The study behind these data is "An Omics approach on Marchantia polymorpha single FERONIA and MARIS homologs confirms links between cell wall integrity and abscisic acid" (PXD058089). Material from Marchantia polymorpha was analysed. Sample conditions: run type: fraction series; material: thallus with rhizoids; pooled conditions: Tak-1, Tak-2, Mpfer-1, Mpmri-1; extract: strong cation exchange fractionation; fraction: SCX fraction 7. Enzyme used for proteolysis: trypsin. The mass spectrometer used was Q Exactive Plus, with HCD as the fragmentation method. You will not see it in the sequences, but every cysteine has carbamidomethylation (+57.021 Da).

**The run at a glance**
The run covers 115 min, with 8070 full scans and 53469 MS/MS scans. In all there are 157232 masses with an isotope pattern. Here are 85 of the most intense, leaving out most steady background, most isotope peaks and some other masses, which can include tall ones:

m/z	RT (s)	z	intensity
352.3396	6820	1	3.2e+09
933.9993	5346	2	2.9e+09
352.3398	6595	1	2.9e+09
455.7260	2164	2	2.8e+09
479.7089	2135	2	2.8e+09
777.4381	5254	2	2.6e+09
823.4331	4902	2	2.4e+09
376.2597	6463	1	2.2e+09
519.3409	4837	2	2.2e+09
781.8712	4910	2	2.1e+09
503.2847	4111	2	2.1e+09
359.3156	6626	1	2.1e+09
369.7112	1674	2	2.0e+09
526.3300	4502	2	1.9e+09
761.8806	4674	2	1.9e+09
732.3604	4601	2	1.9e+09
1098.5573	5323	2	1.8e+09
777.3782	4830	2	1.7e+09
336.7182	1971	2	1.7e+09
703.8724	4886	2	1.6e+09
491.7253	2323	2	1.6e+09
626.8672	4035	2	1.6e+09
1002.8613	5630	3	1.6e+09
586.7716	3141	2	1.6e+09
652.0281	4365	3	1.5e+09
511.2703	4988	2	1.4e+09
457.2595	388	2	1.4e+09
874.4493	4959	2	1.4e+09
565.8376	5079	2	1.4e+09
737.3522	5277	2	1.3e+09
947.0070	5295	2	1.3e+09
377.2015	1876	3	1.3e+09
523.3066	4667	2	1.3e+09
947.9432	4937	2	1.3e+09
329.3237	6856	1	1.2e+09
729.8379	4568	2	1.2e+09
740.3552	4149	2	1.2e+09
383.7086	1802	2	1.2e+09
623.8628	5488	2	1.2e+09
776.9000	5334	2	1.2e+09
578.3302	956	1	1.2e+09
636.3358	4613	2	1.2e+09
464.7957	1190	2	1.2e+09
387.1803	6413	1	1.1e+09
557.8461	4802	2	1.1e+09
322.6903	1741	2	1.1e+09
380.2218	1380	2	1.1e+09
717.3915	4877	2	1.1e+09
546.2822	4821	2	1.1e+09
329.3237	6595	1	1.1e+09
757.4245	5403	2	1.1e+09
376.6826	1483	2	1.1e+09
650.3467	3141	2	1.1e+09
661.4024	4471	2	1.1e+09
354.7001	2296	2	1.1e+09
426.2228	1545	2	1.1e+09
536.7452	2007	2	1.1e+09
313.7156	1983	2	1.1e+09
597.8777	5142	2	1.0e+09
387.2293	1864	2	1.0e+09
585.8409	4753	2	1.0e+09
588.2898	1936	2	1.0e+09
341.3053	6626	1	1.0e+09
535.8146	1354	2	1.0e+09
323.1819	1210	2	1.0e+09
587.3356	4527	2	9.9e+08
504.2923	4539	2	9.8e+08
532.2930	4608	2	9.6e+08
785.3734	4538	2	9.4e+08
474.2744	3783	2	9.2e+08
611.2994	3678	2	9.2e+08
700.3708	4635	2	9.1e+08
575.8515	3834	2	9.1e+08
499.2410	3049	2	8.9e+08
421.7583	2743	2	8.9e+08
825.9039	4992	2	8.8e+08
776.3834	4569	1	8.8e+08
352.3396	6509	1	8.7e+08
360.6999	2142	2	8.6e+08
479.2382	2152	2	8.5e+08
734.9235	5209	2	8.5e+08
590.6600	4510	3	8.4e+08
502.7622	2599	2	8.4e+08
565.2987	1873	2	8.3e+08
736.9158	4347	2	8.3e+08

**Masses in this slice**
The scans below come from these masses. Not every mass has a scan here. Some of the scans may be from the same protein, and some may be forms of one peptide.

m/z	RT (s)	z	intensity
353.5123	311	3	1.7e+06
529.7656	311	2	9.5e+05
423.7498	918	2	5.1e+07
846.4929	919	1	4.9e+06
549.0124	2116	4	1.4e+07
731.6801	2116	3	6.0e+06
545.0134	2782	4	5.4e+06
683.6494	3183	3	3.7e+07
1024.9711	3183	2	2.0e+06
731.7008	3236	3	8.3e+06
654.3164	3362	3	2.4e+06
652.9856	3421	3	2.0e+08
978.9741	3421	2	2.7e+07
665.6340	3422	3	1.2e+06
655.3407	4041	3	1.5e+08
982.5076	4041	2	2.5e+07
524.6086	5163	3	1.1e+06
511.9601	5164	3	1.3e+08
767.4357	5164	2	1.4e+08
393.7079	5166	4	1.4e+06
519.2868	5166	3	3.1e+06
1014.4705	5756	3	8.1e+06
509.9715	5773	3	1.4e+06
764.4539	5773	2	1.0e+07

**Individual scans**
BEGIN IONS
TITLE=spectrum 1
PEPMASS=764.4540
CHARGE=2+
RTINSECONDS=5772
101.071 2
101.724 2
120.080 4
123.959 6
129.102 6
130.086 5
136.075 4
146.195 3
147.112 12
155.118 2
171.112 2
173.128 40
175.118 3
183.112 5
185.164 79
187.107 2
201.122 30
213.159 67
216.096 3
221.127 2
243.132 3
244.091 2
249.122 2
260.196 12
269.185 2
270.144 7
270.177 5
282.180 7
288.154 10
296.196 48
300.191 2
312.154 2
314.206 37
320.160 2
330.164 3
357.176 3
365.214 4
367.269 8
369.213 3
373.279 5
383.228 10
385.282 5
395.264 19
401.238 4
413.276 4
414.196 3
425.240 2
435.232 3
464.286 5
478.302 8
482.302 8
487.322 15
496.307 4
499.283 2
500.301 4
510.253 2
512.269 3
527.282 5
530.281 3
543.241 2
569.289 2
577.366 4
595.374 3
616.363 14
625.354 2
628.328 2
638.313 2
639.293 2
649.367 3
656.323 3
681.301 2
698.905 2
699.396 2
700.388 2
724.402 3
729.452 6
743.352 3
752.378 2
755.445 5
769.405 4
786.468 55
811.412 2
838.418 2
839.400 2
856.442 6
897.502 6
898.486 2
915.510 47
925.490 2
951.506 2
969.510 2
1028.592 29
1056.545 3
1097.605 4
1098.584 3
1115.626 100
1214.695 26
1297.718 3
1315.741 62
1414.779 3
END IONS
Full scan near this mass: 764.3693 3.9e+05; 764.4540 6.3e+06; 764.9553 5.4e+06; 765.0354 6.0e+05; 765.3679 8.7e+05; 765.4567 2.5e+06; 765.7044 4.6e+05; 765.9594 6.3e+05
Ions assigned:
y1	147.11
y2	260.20
y3	373.28
y4	487.32
y5	616.36
y6	729.45
y7	786.47
y8	915.51
y9	1028.59
y10	1115.63
y11	1214.70
y12	1315.74
b2	213.16
b3	314.21
b4	413.28
b5	500.30
y1-H2O	129.10
y1-NH3	130.09
y8-H2O	897.50
y8-NH3	898.49
y10-H2O	1097.61
y12-H2O++	649.37
y13-H2O++	698.91
y13-NH3++	699.40
b3-H2O	296.20
b4-H2O	395.26
b6-H2O	595.37
a2	185.16
a4	385.28
precursor-H2O++	755.45
internal GL	171.11
internal VT-CO	173.13
internal VT-H2O	183.11
internal VS	187.11
internal VT	201.12
internal EN-CO	216.10
internal LE	243.13
internal EN	244.09
internal TVS-H2O	270.14
internal VTV-H2O	282.18
internal TVS	288.15
internal VTV	300.19
internal SLE-H2O	312.15
internal SLE	330.16
internal LEN	357.18
internal TVSL	401.24
internal GLEN	414.20
Putative peptide: IVTVSLEGLENILK (firm, 99%)
Protein: Importin subunit alpha (AXG93_154s1720, A0A176VIB3)

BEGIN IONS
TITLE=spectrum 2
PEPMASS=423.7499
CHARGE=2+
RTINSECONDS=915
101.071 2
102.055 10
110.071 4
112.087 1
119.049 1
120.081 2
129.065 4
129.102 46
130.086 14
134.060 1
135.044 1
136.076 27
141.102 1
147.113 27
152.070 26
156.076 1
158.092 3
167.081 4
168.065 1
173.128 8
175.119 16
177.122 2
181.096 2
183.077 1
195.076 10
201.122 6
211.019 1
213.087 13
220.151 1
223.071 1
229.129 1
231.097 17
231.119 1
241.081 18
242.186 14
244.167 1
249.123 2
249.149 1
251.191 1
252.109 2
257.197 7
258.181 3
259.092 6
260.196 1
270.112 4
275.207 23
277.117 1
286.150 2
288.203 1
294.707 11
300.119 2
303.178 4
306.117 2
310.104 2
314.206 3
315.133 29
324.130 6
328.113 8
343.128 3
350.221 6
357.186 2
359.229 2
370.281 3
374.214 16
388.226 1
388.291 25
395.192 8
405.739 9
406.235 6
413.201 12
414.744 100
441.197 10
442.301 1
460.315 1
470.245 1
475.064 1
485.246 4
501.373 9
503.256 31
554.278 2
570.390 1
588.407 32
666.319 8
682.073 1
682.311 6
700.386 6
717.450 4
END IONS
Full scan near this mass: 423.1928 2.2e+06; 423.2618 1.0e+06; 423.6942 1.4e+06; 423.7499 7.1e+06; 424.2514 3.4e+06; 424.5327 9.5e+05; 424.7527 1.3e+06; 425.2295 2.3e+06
Ions assigned:
y1	147.11
y2	275.21
y3	388.29
y4	501.37
y4++	251.19
y5	588.41
y5++	294.71
y6	717.45
y6++	359.23
b2	259.09
b6	700.39
y1-H2O	129.10
y1-NH3	130.09
y2-H2O	257.20
y2-NH3	258.18
y3-H2O	370.28
y6-H2O++	350.22
b2-H2O	241.08
b3-H2O	328.11
b4-H2O	441.20
b5-H2O	554.28
a1	102.06
a2	231.10
precursor-H2O++	414.74
internal SL-CO	173.13
internal SL	201.12
internal LK	242.19
internal SLL	314.21
internal SLLK	442.30
Putative peptide: EESLLKK (firm, 99%)
Protein: Importin subunit alpha (AXG93_154s1720, A0A176VIB3)

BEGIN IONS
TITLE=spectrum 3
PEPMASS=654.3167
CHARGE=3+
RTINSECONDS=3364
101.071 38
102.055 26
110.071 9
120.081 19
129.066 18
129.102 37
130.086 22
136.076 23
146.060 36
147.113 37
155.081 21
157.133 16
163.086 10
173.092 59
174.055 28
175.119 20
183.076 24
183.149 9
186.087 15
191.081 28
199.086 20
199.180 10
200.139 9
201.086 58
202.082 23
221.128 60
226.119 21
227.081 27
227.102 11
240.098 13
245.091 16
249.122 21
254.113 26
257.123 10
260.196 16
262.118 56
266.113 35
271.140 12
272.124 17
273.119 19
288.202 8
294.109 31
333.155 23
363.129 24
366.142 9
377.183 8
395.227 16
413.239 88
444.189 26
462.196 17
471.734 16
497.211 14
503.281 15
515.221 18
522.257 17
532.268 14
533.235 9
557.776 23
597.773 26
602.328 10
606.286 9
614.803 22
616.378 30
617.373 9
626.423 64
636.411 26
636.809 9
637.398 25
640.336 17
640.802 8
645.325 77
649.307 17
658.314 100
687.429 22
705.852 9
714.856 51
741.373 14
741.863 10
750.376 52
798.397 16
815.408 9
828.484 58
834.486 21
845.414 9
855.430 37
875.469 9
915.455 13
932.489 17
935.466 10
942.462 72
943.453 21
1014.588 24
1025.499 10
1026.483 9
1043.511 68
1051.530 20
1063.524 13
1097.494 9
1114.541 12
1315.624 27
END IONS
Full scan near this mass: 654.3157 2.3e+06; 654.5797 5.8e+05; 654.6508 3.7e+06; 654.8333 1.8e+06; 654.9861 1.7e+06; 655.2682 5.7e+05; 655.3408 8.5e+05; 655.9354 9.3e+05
Ions assigned:
y1	147.11
y2	260.20
y4	503.28
y5	640.34
y8	855.43
y9	942.46
y9++	471.73
y10	1043.51
y10++	522.26
y11	1114.54
y11++	557.78
y12++	614.80
y13	1315.62
y13++	658.31
y14++	714.86
y15++	750.38
y16++	845.41
b2	201.09
b3	272.12
b4	462.20
b5	533.24
y1-H2O	129.10
y1-NH3	130.09
y10-H2O	1025.50
y10-NH3	1026.48
y12-NH3++	606.29
y13-H2O++	649.31
y14-H2O++	705.85
y15-H2O++	741.37
y15-NH3++	741.86
b2-H2O	183.08
b3-H2O	254.11
b4-H2O	444.19
b5-H2O	515.22
a1	102.06
a2	173.09
internal NA	186.09
internal SN	202.08
internal AW(kyn)	262.12
internal SNA	273.12
internal AAW(kyn)	333.16
Imm-Q	101.07
Imm-H	110.07
Putative peptide: EAAW(kyn)AISNATSGGTHDQIK (good, 90%)
Protein: Importin subunit alpha (AXG93_154s1720, A0A176VIB3)

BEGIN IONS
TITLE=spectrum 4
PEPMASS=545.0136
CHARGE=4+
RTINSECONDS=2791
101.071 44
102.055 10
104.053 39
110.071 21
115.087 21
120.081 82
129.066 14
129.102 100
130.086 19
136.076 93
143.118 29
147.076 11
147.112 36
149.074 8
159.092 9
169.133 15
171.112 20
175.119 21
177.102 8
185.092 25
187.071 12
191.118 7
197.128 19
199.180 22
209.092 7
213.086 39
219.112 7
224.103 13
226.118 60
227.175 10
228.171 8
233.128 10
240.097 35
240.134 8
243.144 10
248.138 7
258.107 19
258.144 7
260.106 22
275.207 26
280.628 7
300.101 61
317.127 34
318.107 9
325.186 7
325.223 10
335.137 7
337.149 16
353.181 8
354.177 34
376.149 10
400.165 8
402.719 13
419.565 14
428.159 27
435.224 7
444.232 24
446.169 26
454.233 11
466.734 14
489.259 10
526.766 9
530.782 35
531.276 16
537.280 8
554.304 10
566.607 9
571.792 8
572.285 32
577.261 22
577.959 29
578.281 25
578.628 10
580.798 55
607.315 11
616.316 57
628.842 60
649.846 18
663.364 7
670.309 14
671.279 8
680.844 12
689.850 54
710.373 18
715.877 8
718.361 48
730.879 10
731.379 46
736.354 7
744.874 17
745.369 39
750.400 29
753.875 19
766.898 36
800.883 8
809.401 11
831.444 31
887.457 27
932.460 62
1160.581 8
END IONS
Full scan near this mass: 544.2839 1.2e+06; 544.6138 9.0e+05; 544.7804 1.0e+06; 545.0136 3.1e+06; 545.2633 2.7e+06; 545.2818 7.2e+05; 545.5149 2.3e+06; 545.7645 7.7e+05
Ions assigned:
y1	147.11
y2	275.21
y6	663.36
y7	750.40
y8	887.46
y8++	444.23
y10++	537.28
y11	1160.58
y11++	580.80
y12++	616.32
y13++	689.85
y14++	753.88
y16+++	577.96
b2	187.07
b4	446.17
b6	671.28
y1-H2O	129.10
y1-NH3	130.09
y8-H2O++	435.22
y11-H2O++	571.79
y11-NH3++	572.29
y12-H2O++	607.32
y13-H2O++	680.84
y14-H2O++	744.87
y14-NH3++	745.37
y15-NH3++	809.40
b3-H2O	300.10
b4-H2O	428.16
a1	102.06
internal GMQ	317.13
internal QPQ	354.18
Imm-Q	101.07
Imm-M	104.05
Imm-H	110.07
Imm-F	120.08
Putative peptide: EGMQPQQFASSVHSSATEKK (firm, 99%)
Protein: Importin subunit alpha (AXG93_154s1720, A0A176VIB3)

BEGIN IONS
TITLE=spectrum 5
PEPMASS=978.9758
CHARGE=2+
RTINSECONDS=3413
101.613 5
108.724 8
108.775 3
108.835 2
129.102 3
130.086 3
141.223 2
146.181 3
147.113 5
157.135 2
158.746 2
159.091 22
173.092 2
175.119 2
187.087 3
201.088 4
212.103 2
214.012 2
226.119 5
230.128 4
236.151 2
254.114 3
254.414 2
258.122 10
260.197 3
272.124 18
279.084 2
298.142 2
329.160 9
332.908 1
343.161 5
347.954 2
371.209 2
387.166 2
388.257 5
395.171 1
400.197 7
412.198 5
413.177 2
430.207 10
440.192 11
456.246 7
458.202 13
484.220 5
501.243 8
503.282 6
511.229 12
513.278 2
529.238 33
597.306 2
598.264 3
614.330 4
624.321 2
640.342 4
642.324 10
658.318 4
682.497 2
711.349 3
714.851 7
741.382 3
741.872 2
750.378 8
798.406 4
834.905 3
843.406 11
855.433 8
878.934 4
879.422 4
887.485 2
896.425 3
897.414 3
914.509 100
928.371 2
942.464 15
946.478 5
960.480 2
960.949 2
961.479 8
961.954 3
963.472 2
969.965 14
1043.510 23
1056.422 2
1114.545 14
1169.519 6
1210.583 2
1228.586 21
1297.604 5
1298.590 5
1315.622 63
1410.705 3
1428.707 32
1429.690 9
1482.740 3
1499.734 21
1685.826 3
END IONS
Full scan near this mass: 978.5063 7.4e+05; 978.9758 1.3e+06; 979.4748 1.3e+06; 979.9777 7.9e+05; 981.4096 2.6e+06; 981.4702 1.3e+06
Relative to scan 3, this peptide measures about 3.99 Da lighter. Shared peaks include scan 3's y8, y9, y10, y11, y13, y13++, y14++ and y15++. Shifted by that mass: scan 3's b4 to 458.20, b5 to 529.24.
Ions assigned:
y1	147.11
y2	260.20
y3	388.26
y4	503.28
y5	640.34
y6	741.38
y7	798.41
y8	855.43
y9	942.46
y10	1043.51
y11	1114.55
y12	1228.59
y13	1315.62
y13++	658.32
y14	1428.71
y14++	714.85
y15	1499.73
y15++	750.38
y16	1685.83
y17++	878.93
b2	201.09
b3	272.12
b4	458.20
b5	529.24
b6	642.32
b8	843.41
y1-H2O	129.10
y1-NH3	130.09
y12-H2O	1210.58
y13-H2O	1297.60
y13-NH3	1298.59
y14-H2O	1410.71
y15-NH3++	741.87
y16-NH3++	834.91
b3-H2O	254.11
b4-H2O	440.19
b5-H2O	511.23
b6-H2O	624.32
b7-H2O	711.35
b9-H2O	896.43
b9-NH3	897.41
a2	173.09
a4	430.21
a5	501.24
a6	614.33
precursor-H2O++	969.97
internal AW-CO	230.13
internal AW	258.12
internal AAW	329.16
internal WAI	371.21
internal AAWA	400.20
Imm-W	159.09
Putative peptide: EAAWAISNATSGGTHDQIK (firm, 99%)
Protein: Importin subunit alpha (AXG93_154s1720, A0A176VIB3)

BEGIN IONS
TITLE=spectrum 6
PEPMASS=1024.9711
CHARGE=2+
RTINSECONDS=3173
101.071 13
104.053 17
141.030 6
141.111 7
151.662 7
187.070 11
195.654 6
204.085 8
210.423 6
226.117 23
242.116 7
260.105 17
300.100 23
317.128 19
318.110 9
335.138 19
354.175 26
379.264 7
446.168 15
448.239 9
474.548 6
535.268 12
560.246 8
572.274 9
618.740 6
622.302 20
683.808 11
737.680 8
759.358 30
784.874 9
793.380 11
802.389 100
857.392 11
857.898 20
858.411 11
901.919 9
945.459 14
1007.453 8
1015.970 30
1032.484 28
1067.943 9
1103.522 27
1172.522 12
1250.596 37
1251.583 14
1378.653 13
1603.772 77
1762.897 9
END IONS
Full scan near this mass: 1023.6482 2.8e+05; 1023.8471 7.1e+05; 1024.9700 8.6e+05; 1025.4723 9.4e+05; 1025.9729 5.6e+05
Against scan 4, this peptide measures about 128.10 Da lighter. Recurring here: scan 4's b2 and b4. Shifted by that mass: that scan's y6 to 535.27 (y5 here), y7 to 622.30 (y6 here), y8 to 759.36 (y7 here), y11 to 1032.48 (y10 here).
Ions assigned:
y4	448.24
y5	535.27
y6	622.30
y7	759.36
y9	945.46
y10	1032.48
y11	1103.52
y12	1250.60
y13	1378.65
y15	1603.77
y15++	802.39
b2	187.07
b3	318.11
b4	446.17
y15-H2O++	793.38
y16-NH3++	857.90
b3-H2O	300.10
precursor-H2O++	1015.97
internal QP	226.12
internal MQ	260.11
internal GMQ	317.13
internal QPQ	354.18
Imm-Q	101.07
Imm-M	104.05
Putative peptide: EGMQPQQFASSVHSSATEK (firm, 99%)
Protein: Importin subunit alpha (AXG93_154s1720, A0A176VIB3)

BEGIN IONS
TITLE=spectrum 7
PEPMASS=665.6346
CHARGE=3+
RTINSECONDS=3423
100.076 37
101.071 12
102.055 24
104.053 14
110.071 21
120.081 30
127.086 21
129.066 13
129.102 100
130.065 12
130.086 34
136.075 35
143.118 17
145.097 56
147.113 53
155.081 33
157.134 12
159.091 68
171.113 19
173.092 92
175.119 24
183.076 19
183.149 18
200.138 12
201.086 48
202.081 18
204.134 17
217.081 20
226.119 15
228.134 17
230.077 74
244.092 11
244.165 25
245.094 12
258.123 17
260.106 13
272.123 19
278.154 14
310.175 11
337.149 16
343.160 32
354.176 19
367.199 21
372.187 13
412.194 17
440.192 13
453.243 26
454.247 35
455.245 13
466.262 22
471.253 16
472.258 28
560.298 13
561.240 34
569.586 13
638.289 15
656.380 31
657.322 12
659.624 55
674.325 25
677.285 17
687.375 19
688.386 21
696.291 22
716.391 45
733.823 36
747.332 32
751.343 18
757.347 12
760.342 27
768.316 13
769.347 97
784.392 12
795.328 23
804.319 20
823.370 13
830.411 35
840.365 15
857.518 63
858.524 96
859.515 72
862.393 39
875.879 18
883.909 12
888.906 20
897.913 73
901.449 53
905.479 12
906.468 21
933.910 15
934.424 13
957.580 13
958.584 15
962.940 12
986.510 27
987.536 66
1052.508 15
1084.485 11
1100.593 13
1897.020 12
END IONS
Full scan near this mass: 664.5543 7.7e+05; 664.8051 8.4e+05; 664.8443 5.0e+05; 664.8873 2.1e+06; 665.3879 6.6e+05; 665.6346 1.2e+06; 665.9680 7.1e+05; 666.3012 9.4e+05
Ions assigned:
y1	147.11
y13++	677.29
y14++	733.82
y15++	769.35
y16++	862.39
y17++	897.91
b2	201.09
b3	272.12
b16++	804.32
y1-H2O	129.10
y1-NH3	130.09
y15-H2O++	760.34
y17-H2O++	888.91
b2-H2O	183.08
b4-H2O	440.19
a1	102.06
a2	173.09
precursor-H2O+++	659.62
internal SGG	202.08
Imm-Q	101.07
Imm-H	110.07
Imm-W	159.09
Putative peptide: EAAWAISNATSGGTHDQIK with a calcium ion in place of two protons (+37.947 Da) (unlocalised) (tentative, 40%)
Protein: Importin subunit alpha (AXG93_154s1720, A0A176VIB3), if the peptide is right

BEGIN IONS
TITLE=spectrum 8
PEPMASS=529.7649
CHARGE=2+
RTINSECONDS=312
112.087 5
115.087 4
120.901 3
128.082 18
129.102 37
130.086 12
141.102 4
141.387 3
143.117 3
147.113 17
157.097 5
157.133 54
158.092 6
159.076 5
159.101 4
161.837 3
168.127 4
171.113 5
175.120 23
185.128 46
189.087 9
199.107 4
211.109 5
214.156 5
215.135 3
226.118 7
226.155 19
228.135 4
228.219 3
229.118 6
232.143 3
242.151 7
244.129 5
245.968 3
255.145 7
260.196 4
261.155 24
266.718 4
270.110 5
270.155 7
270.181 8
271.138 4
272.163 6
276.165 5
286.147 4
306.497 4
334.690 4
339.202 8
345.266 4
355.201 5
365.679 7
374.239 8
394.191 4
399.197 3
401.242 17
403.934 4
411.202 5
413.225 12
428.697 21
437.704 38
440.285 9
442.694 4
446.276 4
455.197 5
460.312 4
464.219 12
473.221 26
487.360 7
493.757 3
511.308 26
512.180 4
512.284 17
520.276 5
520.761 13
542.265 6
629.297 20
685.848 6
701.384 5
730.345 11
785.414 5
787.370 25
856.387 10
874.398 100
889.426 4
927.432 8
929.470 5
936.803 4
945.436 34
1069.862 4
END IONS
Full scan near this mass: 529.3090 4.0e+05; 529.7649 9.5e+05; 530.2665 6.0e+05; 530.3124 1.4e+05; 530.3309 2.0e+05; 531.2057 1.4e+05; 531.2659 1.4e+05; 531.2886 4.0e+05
Ions assigned:
y1	175.12
y2	276.17
y3	413.23
y4	542.27
y5	629.30
y6	730.35
y6++	365.68
y7	787.37
y7++	394.19
y8	874.40
y8++	437.70
y9	945.44
y9++	473.22
b2	185.13
b3	272.16
y1-NH3	158.09
y8-H2O	856.39
y8-H2O++	428.70
y9-H2O	927.43
y9-H2O++	464.22
a2	157.13
precursor-H2O++	520.76
internal AS	159.08
internal TS	189.09
Imm-R-NH3	112.09
Putative peptide: IASGTSEHTR (firm, 99%)
Protein: Importin subunit alpha (AXG93_154s1720, A0A176VIB3)

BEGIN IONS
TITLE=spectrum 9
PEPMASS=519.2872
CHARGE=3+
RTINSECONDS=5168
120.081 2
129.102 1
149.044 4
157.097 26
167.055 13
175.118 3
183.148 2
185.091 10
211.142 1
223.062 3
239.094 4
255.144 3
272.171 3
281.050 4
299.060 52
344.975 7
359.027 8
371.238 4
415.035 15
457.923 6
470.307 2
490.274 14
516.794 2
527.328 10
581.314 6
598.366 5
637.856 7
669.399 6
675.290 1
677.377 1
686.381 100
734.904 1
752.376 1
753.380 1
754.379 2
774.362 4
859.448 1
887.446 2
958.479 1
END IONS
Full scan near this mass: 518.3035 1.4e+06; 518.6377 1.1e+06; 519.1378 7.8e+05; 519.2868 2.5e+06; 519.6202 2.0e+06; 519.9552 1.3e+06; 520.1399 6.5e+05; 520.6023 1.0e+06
Ions assigned:
y1	175.12
y2	272.17
y3	371.24
y4	470.31
y5	527.33
y6	598.37
y7	669.40
y10++	516.79
y11++	581.31
y12++	637.86
y13++	686.38
y13+++	457.92
y14++	734.90
y14+++	490.27
b2	185.09
b6	675.29
b7	774.36
b8	887.45
b9	958.48
y2-NH3	255.14
y13-H2O++	677.38
a2	157.10
a8	859.45
internal PI-CO	183.15
internal PI	211.14
Putative peptide: SPPIEEVIAAGVVPR and a sodium ion in place of a proton (+21.982 Da), position not fixed by the fragments (good, 90%)
Protein: Importin subunit alpha (AXG93_154s1720, A0A176VIB3)

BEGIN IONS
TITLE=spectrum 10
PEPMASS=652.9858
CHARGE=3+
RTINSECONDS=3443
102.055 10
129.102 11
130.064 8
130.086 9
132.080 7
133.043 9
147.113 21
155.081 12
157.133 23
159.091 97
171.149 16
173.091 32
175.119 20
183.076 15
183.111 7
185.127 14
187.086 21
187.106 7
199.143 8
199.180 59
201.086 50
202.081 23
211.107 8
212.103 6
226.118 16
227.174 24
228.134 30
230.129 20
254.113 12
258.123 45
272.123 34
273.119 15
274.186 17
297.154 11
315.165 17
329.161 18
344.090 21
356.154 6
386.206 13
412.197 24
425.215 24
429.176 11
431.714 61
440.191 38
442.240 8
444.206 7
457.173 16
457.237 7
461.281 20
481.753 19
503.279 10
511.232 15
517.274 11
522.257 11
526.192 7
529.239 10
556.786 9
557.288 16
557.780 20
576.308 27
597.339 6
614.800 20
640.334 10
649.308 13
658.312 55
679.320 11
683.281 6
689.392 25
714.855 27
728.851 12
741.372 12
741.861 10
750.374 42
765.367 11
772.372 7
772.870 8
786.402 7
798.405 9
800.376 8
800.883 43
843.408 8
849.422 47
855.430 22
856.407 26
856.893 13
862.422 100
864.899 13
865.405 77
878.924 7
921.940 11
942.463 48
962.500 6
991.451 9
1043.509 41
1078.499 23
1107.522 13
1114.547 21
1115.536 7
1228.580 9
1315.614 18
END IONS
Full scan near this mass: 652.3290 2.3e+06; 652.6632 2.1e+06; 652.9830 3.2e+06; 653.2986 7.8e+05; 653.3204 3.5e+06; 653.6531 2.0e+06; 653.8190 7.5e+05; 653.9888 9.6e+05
The same neutral mass as scan 5, in a different charge state and at about the same time. Recurring here: that scan's y10, y11, y12, y13, y13++, y14++, y15++ and y17++.
Ions assigned:
y1	147.11
y4	503.28
y5	640.33
y7	798.41
y8	855.43
y9	942.46
y10	1043.51
y10++	522.26
y11	1114.55
y11++	557.78
y12	1228.58
y12++	614.80
y13	1315.61
y13++	658.31
y14++	714.86
y15++	750.37
y17++	878.92
b2	201.09
b3	272.12
b5	529.24
b8	843.41
y1-H2O	129.10
y1-NH3	130.09
y13-H2O++	649.31
y15-H2O++	741.37
y15-NH3++	741.86
b2-H2O	183.08
b3-H2O	254.11
b4-H2O	440.19
b5-H2O	511.23
a1	102.06
a2	173.09
internal SGG	202.08
internal SNA	273.12
internal ISN-H2O	297.15
internal ISN	315.17
internal AAW	329.16
Imm-W	159.09
Putative peptide: EAAWAISNATSGGTHDQIK (firm, 99%)
Protein: Importin subunit alpha (AXG93_154s1720, A0A176VIB3)

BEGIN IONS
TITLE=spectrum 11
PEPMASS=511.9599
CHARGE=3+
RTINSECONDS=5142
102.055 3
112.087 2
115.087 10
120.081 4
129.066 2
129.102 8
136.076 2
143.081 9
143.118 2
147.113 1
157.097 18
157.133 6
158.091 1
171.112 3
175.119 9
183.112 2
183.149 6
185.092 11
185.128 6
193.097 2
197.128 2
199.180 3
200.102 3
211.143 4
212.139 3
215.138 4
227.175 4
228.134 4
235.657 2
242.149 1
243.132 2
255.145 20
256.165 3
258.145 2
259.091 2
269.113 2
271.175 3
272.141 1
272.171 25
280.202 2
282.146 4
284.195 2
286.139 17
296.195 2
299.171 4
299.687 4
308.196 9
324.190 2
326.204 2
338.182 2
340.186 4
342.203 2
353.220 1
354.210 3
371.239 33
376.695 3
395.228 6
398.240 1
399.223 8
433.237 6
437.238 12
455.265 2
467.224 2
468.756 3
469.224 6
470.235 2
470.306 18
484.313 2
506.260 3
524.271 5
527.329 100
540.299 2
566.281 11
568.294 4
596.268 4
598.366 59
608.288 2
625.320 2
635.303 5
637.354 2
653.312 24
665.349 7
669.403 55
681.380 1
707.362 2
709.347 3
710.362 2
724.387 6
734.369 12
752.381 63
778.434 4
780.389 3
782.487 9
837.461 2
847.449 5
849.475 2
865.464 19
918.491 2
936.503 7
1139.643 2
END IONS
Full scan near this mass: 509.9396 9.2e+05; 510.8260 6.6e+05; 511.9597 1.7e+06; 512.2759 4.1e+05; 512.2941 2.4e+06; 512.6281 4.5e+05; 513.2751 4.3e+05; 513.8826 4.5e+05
Compared with scan 9, this peptide measures about 21.98 Da lighter. Recurring here: that scan's b2, y1, y2, y3, y4, y5, y6 and y7. Moved by the same mass: scan 9's b6 to 653.31, b7 to 752.38, b8 to 865.46, b9 to 936.50.
Ions assigned:
y1	175.12
y2	272.17
y3	371.24
y4	470.31
y4++	235.66
y5	527.33
y6	598.37
y6++	299.69
y7	669.40
y8	782.49
y11	1139.64
b2	185.09
b3	282.15
b4	395.23
b5	524.27
b6	653.31
b7	752.38
b8	865.46
b9	936.50
y1-NH3	158.09
y2-NH3	255.15
y3-NH3	354.21
b5-H2O	506.26
b6-H2O	635.30
b7-H2O	734.37
b8-H2O	847.45
b9-H2O	918.49
a2	157.10
a6	625.32
a7	724.39
internal AA-CO	115.09
internal AG	129.07
internal AA	143.08
internal IA-CO	157.13
internal PI-CO	183.15
internal IA	185.13
internal VP	197.13
internal AAG	200.10
internal PI	211.14
internal IE-CO	215.14
internal AGV	228.13
internal IE	243.13
internal IAA	256.17
internal EE	259.09
internal VIA	284.20
internal VVP	296.20
internal AAGV	299.17
internal PPI	308.20
internal EVI-H2O	324.19
internal PIE	340.19
internal EVI	342.20
internal GVVP	353.22
internal PPIE	437.24
internal PPIEE	566.28
internal PIEEV	568.29
internal PPIEEV	665.35
internal PIEEVI	681.38
Imm-E	102.06
Imm-R-NH3	112.09
Putative peptide: SPPIEEVIAAGVVPR (firm, 99%)
Protein: Importin subunit alpha (AXG93_154s1720, A0A176VIB3)

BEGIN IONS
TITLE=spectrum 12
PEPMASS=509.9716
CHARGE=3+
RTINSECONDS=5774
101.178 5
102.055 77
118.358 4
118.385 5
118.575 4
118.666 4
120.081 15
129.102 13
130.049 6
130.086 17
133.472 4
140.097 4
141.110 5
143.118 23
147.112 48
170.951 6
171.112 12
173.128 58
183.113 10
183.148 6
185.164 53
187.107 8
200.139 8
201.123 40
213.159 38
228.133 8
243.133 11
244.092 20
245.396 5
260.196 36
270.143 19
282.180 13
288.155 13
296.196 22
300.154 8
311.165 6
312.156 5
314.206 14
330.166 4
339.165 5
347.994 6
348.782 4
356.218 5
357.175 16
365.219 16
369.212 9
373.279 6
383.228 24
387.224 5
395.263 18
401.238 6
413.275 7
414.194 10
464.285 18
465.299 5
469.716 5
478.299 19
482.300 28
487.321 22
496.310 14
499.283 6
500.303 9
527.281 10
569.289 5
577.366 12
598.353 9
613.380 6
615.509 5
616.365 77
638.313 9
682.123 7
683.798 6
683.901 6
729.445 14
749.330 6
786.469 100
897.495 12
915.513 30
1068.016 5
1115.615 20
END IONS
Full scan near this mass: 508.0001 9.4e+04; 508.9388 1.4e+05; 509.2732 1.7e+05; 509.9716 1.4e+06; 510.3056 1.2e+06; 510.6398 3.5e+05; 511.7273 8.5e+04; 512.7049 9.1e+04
Same neutral mass as scan 1, in a different charge state and at about the same time. Shared peaks include that scan's y2, y3, y4, y5, y6, y7, y8 and y10.
Ions assigned:
y1	147.11
y2	260.20
y3	373.28
y4	487.32
y5	616.37
y6	729.45
y7	786.47
y8	915.51
y10	1115.62
b2	213.16
b3	314.21
b4	413.28
b5	500.30
y1-H2O	129.10
y1-NH3	130.09
y5-H2O	598.35
y6-H2O++	356.22
y8-H2O	897.50
b3-H2O	296.20
b4-H2O	395.26
b5-H2O	482.30
a2	185.16
internal GL-CO	143.12
internal GL	171.11
internal VT-CO	173.13
internal VT-H2O	183.11
internal VS	187.11
internal NI-CO	200.14
internal VT	201.12
internal NI	228.13
internal LE	243.13
internal EN	244.09
internal TVS-H2O	270.14
internal TVS	288.16
internal LEG	300.15
internal SLE-H2O	312.16
internal SLE	330.17
internal LEN-H2O	339.17
internal LEN	357.18
internal VTVS	387.22
internal TVSL	401.24
internal GLEN	414.19
Imm-E	102.06
Putative peptide: IVTVSLEGLENILK (firm, 99%)
Protein: Importin subunit alpha (AXG93_154s1720, A0A176VIB3)

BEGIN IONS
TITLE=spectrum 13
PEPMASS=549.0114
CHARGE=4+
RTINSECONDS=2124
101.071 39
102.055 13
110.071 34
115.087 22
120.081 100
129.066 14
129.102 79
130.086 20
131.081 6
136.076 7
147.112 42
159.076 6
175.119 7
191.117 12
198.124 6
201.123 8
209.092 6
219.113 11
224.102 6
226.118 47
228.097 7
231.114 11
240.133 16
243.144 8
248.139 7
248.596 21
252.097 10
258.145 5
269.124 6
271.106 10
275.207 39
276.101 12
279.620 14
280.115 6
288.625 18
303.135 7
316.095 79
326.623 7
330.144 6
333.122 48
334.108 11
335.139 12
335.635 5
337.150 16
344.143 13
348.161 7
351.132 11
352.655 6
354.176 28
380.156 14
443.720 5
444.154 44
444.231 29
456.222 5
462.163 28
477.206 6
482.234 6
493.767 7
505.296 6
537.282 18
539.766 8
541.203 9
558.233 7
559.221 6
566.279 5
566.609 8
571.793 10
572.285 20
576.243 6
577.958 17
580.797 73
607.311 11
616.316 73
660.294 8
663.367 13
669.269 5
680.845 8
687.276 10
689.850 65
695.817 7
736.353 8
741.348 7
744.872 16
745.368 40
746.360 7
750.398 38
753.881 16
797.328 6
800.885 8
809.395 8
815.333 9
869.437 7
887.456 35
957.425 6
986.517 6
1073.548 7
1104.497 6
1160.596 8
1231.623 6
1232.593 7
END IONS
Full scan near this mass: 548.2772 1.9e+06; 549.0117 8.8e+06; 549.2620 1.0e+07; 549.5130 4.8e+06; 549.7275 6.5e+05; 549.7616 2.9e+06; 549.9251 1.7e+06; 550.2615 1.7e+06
Compared with scan 4, this peptide measures about 15.99 Da heavier. Shared peaks include scan 4's y8++, y10++, y11, y11++, y12++, y13++, y14++ and y16+++. Shifted by that mass: that scan's b4 to 462.16, b6 to 687.28.
Ions assigned:
y1	147.11
y2	275.21
y4	505.30
y6	663.37
y7	750.40
y8	887.46
y8++	444.23
y9	986.52
y9++	493.77
y10	1073.55
y10++	537.28
y11	1160.60
y11++	580.80
y12	1231.62
y12++	616.32
y13++	689.85
y14++	753.88
y16+++	577.96
b3	334.11
b4	462.16
b5	559.22
b6	687.28
b7	815.33
y1-H2O	129.10
y1-NH3	130.09
y8-H2O	869.44
y11-H2O++	571.79
y11-NH3++	572.29
y12-H2O++	607.31
y13-H2O++	680.85
y14-H2O++	744.87
y14-NH3++	745.37
y15-NH3++	809.40
b3-H2O	316.10
b4-H2O	444.15
b5-H2O	541.20
b6-H2O	669.27
b7-H2O	797.33
a1	102.06
a2	159.08
internal FA-CO	191.12
internal QP-CO	198.12
internal FA	219.11
internal QP	226.12
internal EK-H2O	240.13
internal EK	258.15
internal M(ox)Q	276.10
internal GM(ox)Q	333.12
internal QPQ	354.18
internal QPQQ	482.23
Imm-Q	101.07
Imm-H	110.07
Imm-F	120.08
Putative peptide: EGM(ox)QPQQFASSVHSSATEKK (firm, 99%)
Protein: Importin subunit alpha (AXG93_154s1720, A0A176VIB3)

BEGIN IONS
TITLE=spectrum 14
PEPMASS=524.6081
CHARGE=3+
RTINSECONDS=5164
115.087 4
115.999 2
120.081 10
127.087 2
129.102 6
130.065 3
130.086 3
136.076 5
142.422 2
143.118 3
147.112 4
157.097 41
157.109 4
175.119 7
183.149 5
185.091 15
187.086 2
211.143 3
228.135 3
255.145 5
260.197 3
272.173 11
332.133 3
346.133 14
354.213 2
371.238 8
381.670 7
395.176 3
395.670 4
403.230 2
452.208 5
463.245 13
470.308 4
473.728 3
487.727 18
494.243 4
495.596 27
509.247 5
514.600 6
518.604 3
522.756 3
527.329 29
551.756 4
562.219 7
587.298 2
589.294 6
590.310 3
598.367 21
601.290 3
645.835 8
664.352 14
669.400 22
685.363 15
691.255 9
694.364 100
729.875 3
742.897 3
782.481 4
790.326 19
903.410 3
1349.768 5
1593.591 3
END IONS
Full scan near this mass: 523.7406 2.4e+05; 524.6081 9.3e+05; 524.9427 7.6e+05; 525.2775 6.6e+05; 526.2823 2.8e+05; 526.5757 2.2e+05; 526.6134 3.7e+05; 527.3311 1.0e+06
Compared with scan 11, the neutral mass is about 37.94 Da heavier. Shared peaks include scan 11's y1, y2, y3, y4, y5, y6, y7 and y8. Shifted by that mass: that scan's b5 to 562.22, b6 to 691.26, b7 to 790.33, b8 to 903.41.
Ions assigned:
y1	175.12
y2	272.17
y3	371.24
y4	470.31
y5	527.33
y6	598.37
y7	669.40
y8	782.48
y11++	589.29
y12++	645.84
y13++	694.36
y13+++	463.25
y14++	742.90
y14+++	495.60
b2	185.09
b5	562.22
b6	691.26
b7	790.33
b8	903.41
y1-H2O	157.11
y2-NH3	255.15
y3-NH3	354.21
y13-H2O++	685.36
a2	157.10
precursor-H2O+++	518.60
internal PI-CO	183.15
internal PI	211.14
internal AGV	228.14
Putative peptide: SPPIEEVIAAGVVPR plus a calcium ion in place of two protons (+37.947 Da), site not determined (good, 90%)
Protein: Importin subunit alpha (AXG93_154s1720, A0A176VIB3)

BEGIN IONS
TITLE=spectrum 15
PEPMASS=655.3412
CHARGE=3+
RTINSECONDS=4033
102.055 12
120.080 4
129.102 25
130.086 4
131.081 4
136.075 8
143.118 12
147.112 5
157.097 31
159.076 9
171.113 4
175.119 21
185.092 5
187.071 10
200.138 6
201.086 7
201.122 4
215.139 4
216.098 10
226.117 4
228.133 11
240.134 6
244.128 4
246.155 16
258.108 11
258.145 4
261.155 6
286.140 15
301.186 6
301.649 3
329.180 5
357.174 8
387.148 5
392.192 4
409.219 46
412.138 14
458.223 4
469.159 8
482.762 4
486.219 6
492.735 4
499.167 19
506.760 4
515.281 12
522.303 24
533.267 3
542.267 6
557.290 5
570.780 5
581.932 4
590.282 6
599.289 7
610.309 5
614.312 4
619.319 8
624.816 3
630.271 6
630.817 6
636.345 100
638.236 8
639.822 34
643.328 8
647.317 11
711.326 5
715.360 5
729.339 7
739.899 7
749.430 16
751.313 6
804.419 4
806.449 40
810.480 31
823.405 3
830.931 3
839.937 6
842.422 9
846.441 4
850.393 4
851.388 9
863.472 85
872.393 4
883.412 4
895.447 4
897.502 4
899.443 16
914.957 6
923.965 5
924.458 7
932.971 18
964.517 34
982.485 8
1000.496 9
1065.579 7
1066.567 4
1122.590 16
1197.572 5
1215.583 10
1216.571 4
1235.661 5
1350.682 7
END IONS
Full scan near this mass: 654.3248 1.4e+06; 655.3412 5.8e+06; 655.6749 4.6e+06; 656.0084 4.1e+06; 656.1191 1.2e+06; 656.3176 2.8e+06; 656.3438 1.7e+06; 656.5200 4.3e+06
Ions assigned:
y1	175.12
y2	246.16
y3	409.22
y4	522.30
y5	636.35
y6	749.43
y7	806.45
y8	863.47
y9	964.52
y9++	482.76
y11	1122.59
y12	1235.66
y13	1350.68
y14++	739.90
y15++	804.42
y16++	839.94
y18++	932.97
b2	157.10
b3	286.14
b4	357.17
b5	486.22
b6	614.31
b7	729.34
b8	842.42
b9	899.44
b10	1000.50
b13	1215.58
b18++	895.45
y3-NH3	392.19
y5-NH3	619.32
y8-NH3	846.44
y16-H2O++	830.93
y18-H2O++	923.97
y18-NH3++	924.46
b7-H2O	711.33
b10-H2O	982.49
b11-H2O++	542.27
b12-H2O++	570.78
b13-H2O	1197.57
b13-H2O++	599.29
a2	129.10
a3	258.15
a4	329.18
a5	458.22
internal GT-CO	131.08
internal LG-CO	143.12
internal GT	159.08
internal LG	171.11
internal GE	187.07
internal IN-CO	200.14
internal EA	201.09
internal TGG	216.10
internal IN	228.13
internal KD	244.13
internal GEA	258.11
internal GEAE	387.15
Imm-E	102.06
Imm-Y	136.08
Putative peptide: VGEAEKDLGTTGGINLYAR (firm, 99%)
Protein: Importin subunit alpha (AXG93_154s1720, A0A176VIB3)

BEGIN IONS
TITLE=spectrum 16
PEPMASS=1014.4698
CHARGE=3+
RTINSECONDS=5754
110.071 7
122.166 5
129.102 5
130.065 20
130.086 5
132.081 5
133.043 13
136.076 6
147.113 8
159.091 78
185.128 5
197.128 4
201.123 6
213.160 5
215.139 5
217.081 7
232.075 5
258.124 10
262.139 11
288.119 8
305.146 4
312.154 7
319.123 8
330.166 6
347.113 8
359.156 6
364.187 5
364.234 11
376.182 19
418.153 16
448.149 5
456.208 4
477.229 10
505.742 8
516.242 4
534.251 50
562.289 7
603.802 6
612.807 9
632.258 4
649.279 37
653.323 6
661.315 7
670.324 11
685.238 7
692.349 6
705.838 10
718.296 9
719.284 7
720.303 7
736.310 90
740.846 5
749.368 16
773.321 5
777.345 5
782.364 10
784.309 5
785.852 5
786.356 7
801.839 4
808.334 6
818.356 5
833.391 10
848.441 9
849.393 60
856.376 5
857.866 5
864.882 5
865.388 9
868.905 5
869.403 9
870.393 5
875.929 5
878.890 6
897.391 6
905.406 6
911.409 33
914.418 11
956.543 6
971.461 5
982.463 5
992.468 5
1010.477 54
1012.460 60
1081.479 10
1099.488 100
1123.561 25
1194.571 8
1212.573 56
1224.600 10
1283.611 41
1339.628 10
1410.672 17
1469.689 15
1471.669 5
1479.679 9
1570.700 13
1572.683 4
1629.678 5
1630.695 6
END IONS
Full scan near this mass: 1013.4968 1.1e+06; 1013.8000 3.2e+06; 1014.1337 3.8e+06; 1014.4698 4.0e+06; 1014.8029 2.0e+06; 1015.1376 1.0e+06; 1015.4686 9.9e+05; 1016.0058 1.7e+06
Ions assigned:
y1	147.11
y2	262.14
y3	376.18
y4	477.23
y5	534.25
y6	649.28
y7	736.31
y8	849.39
y9	1012.46
y10	1099.49
y11	1212.57
y12	1283.61
y13	1469.69
b3	364.23
b6	653.32
b7	782.36
b8	911.41
b8++	456.21
b9	1010.48
b9++	505.74
b10	1123.56
b10++	562.29
b11	1224.60
b11++	612.81
b12	1339.63
b12++	670.32
b13	1410.67
b13++	705.84
b14	1570.70
b14++	785.85
b15++	878.89
b16++	914.42
y1-H2O	129.10
y1-NH3	130.09
y3-NH3	359.16
y5-H2O	516.24
y6-NH3	632.26
y7-H2O	718.30
y7-NH3	719.28
y10-H2O	1081.48
y11-H2O	1194.57
b9-H2O	992.47
b11-H2O++	603.80
b12-H2O++	661.32
b16-H2O++	905.41
internal AL	185.13
internal LT-H2O	197.13
internal LS	201.12
internal VL	213.16
internal LT	215.14
internal TD	217.08
internal AC	232.08
internal WA	258.12
internal TDA	288.12
internal LTD-H2O	312.15
internal LTD	330.17
internal LSY	364.19
internal ACW	418.15
internal TDAC	448.15
Imm-H	110.07
Imm-C(cam)	133.04
Imm-Y	136.08
Imm-W	159.09
b14++ iso1	786.36
Putative peptide: LIHSSDEEVLTDACWALSYLSDGTNDK at M+2 (firm, 99%)
Protein: Importin subunit alpha (AXG93_154s1720, A0A176VIB3)

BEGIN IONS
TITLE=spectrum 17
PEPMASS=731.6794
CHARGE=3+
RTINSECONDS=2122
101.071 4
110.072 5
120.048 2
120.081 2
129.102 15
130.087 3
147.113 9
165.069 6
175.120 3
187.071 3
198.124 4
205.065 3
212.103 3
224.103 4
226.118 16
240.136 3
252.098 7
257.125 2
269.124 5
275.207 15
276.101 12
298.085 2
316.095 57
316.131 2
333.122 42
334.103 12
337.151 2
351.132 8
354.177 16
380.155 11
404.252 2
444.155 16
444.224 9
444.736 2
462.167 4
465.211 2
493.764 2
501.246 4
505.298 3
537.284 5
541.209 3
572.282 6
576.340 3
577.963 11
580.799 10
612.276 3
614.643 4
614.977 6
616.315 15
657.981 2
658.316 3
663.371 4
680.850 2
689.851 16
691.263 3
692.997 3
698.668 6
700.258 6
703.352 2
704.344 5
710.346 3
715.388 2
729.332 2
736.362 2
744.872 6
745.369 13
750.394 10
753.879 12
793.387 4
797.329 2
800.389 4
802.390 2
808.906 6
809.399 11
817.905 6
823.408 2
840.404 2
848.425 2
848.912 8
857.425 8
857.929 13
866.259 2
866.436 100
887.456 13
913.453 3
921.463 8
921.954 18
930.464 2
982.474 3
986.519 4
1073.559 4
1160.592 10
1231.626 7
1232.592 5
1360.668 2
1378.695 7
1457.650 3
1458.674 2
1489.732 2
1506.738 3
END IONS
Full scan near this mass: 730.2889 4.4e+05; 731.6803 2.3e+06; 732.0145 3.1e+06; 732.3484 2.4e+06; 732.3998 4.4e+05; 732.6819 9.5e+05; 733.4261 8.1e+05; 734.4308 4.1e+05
Same neutral mass as scan 13, at another charge and at about the same time. Recurring here: that scan's y10, y10++, y11, y11++, y12, y12++, y13++ and y14++.
Ions assigned:
y1	147.11
y2	275.21
y3	404.25
y4	505.30
y5	576.34
y6	663.37
y7	750.39
y8	887.46
y9	986.52
y9++	493.76
y10	1073.56
y10++	537.28
y11	1160.59
y11++	580.80
y12	1231.63
y12++	616.32
y13	1378.70
y13++	689.85
y14	1506.74
y14++	753.88
y15++	817.91
y16++	866.44
y17++	930.46
b2	187.07
b3	334.10
b4	462.17
y1-H2O	129.10
y1-NH3	130.09
y11-NH3++	572.28
y13-H2O	1360.67
y13-H2O++	680.85
y14-NH3	1489.73
y14-H2O++	744.87
y14-NH3++	745.37
y15-H2O++	808.91
y15-NH3++	809.40
y16-H2O++	857.43
y16-NH3++	857.93
y17-H2O++	921.46
y17-NH3++	921.95
b3-H2O	316.10
b4-H2O	444.16
b5-H2O	541.21
b7-H2O	797.33
precursor-CH4SO+++	710.35
internal QP-CO	198.12
internal GM(ox)	205.07
internal QP	226.12
internal QQ	257.13
internal M(ox)Q	276.10
internal GM(ox)Q	333.12
internal QPQ	354.18
internal PQQF	501.25
Imm-Q	101.07
Imm-H	110.07
Imm-F	120.08
Putative peptide: EGM(ox)QPQQFASSVHSSATEKK (firm, 99%)
Protein: Importin subunit alpha (AXG93_154s1720, A0A176VIB3)

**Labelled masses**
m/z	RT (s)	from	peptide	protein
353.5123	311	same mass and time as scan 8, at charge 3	IASGTSEHTR	Importin subunit alpha (A0A176VIB3)
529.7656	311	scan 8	IASGTSEHTR	Importin subunit alpha (A0A176VIB3)
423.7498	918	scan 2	EESLLKK	Importin subunit alpha (A0A176VIB3)
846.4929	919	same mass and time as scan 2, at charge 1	EESLLKK	Importin subunit alpha (A0A176VIB3)
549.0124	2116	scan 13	EGM(ox)QPQQFASSVHSSATEKK	Importin subunit alpha (A0A176VIB3)
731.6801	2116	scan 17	EGM(ox)QPQQFASSVHSSATEKK	Importin subunit alpha (A0A176VIB3)
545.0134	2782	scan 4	EGMQPQQFASSVHSSATEKK	Importin subunit alpha (A0A176VIB3)
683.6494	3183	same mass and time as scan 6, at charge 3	EGMQPQQFASSVHSSATEK	Importin subunit alpha (A0A176VIB3)
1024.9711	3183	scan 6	EGMQPQQFASSVHSSATEK	Importin subunit alpha (A0A176VIB3)
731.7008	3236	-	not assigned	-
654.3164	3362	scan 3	EAAW(kyn)AISNATSGGTHDQIK	Importin subunit alpha (A0A176VIB3)
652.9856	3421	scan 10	EAAWAISNATSGGTHDQIK	Importin subunit alpha (A0A176VIB3)
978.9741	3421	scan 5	EAAWAISNATSGGTHDQIK	Importin subunit alpha (A0A176VIB3)
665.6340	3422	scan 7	EAAWAISNATSGGTHDQIK and a calcium ion in place of two protons (+37.947 Da), position not fixed by the fragments (only a guess)	Importin subunit alpha (A0A176VIB3), if the peptide is right
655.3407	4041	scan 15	VGEAEKDLGTTGGINLYAR	Importin subunit alpha (A0A176VIB3)
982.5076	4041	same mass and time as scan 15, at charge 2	VGEAEKDLGTTGGINLYAR	Importin subunit alpha (A0A176VIB3)
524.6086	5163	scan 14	SPPIEEVIAAGVVPR and a calcium ion in place of two protons (+37.947 Da), position not fixed by the fragments	Importin subunit alpha (A0A176VIB3)
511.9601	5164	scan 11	SPPIEEVIAAGVVPR	Importin subunit alpha (A0A176VIB3)
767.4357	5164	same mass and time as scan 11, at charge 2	SPPIEEVIAAGVVPR	Importin subunit alpha (A0A176VIB3)
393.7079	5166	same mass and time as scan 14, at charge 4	SPPIEEVIAAGVVPR with a calcium ion in place of two protons (+37.947 Da) (unlocalised)	Importin subunit alpha (A0A176VIB3)
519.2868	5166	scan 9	SPPIEEVIAAGVVPR with a sodium ion in place of a proton (+21.982 Da); the site is not settled	Importin subunit alpha (A0A176VIB3)
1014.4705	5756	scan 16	LIHSSDEEVLTDACWALSYLSDGTNDK at M+2	Importin subunit alpha (A0A176VIB3)
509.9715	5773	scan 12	IVTVSLEGLENILK	Importin subunit alpha (A0A176VIB3)
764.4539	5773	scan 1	IVTVSLEGLENILK	Importin subunit alpha (A0A176VIB3)

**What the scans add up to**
- Scans 1, 2, 3, 4, 5, 6, 8, 9, 10, 11, 12, 13, 14, 15, 16 and 17: 9 peptides of Importin subunit alpha (AXG93_154s1720, A0A176VIB3). These scans cover residues 42-48, 51-70, 105-119, 143-152, 250-276, 388-406 and 428-460 of its 531 residues. Scan 7 may belong here too.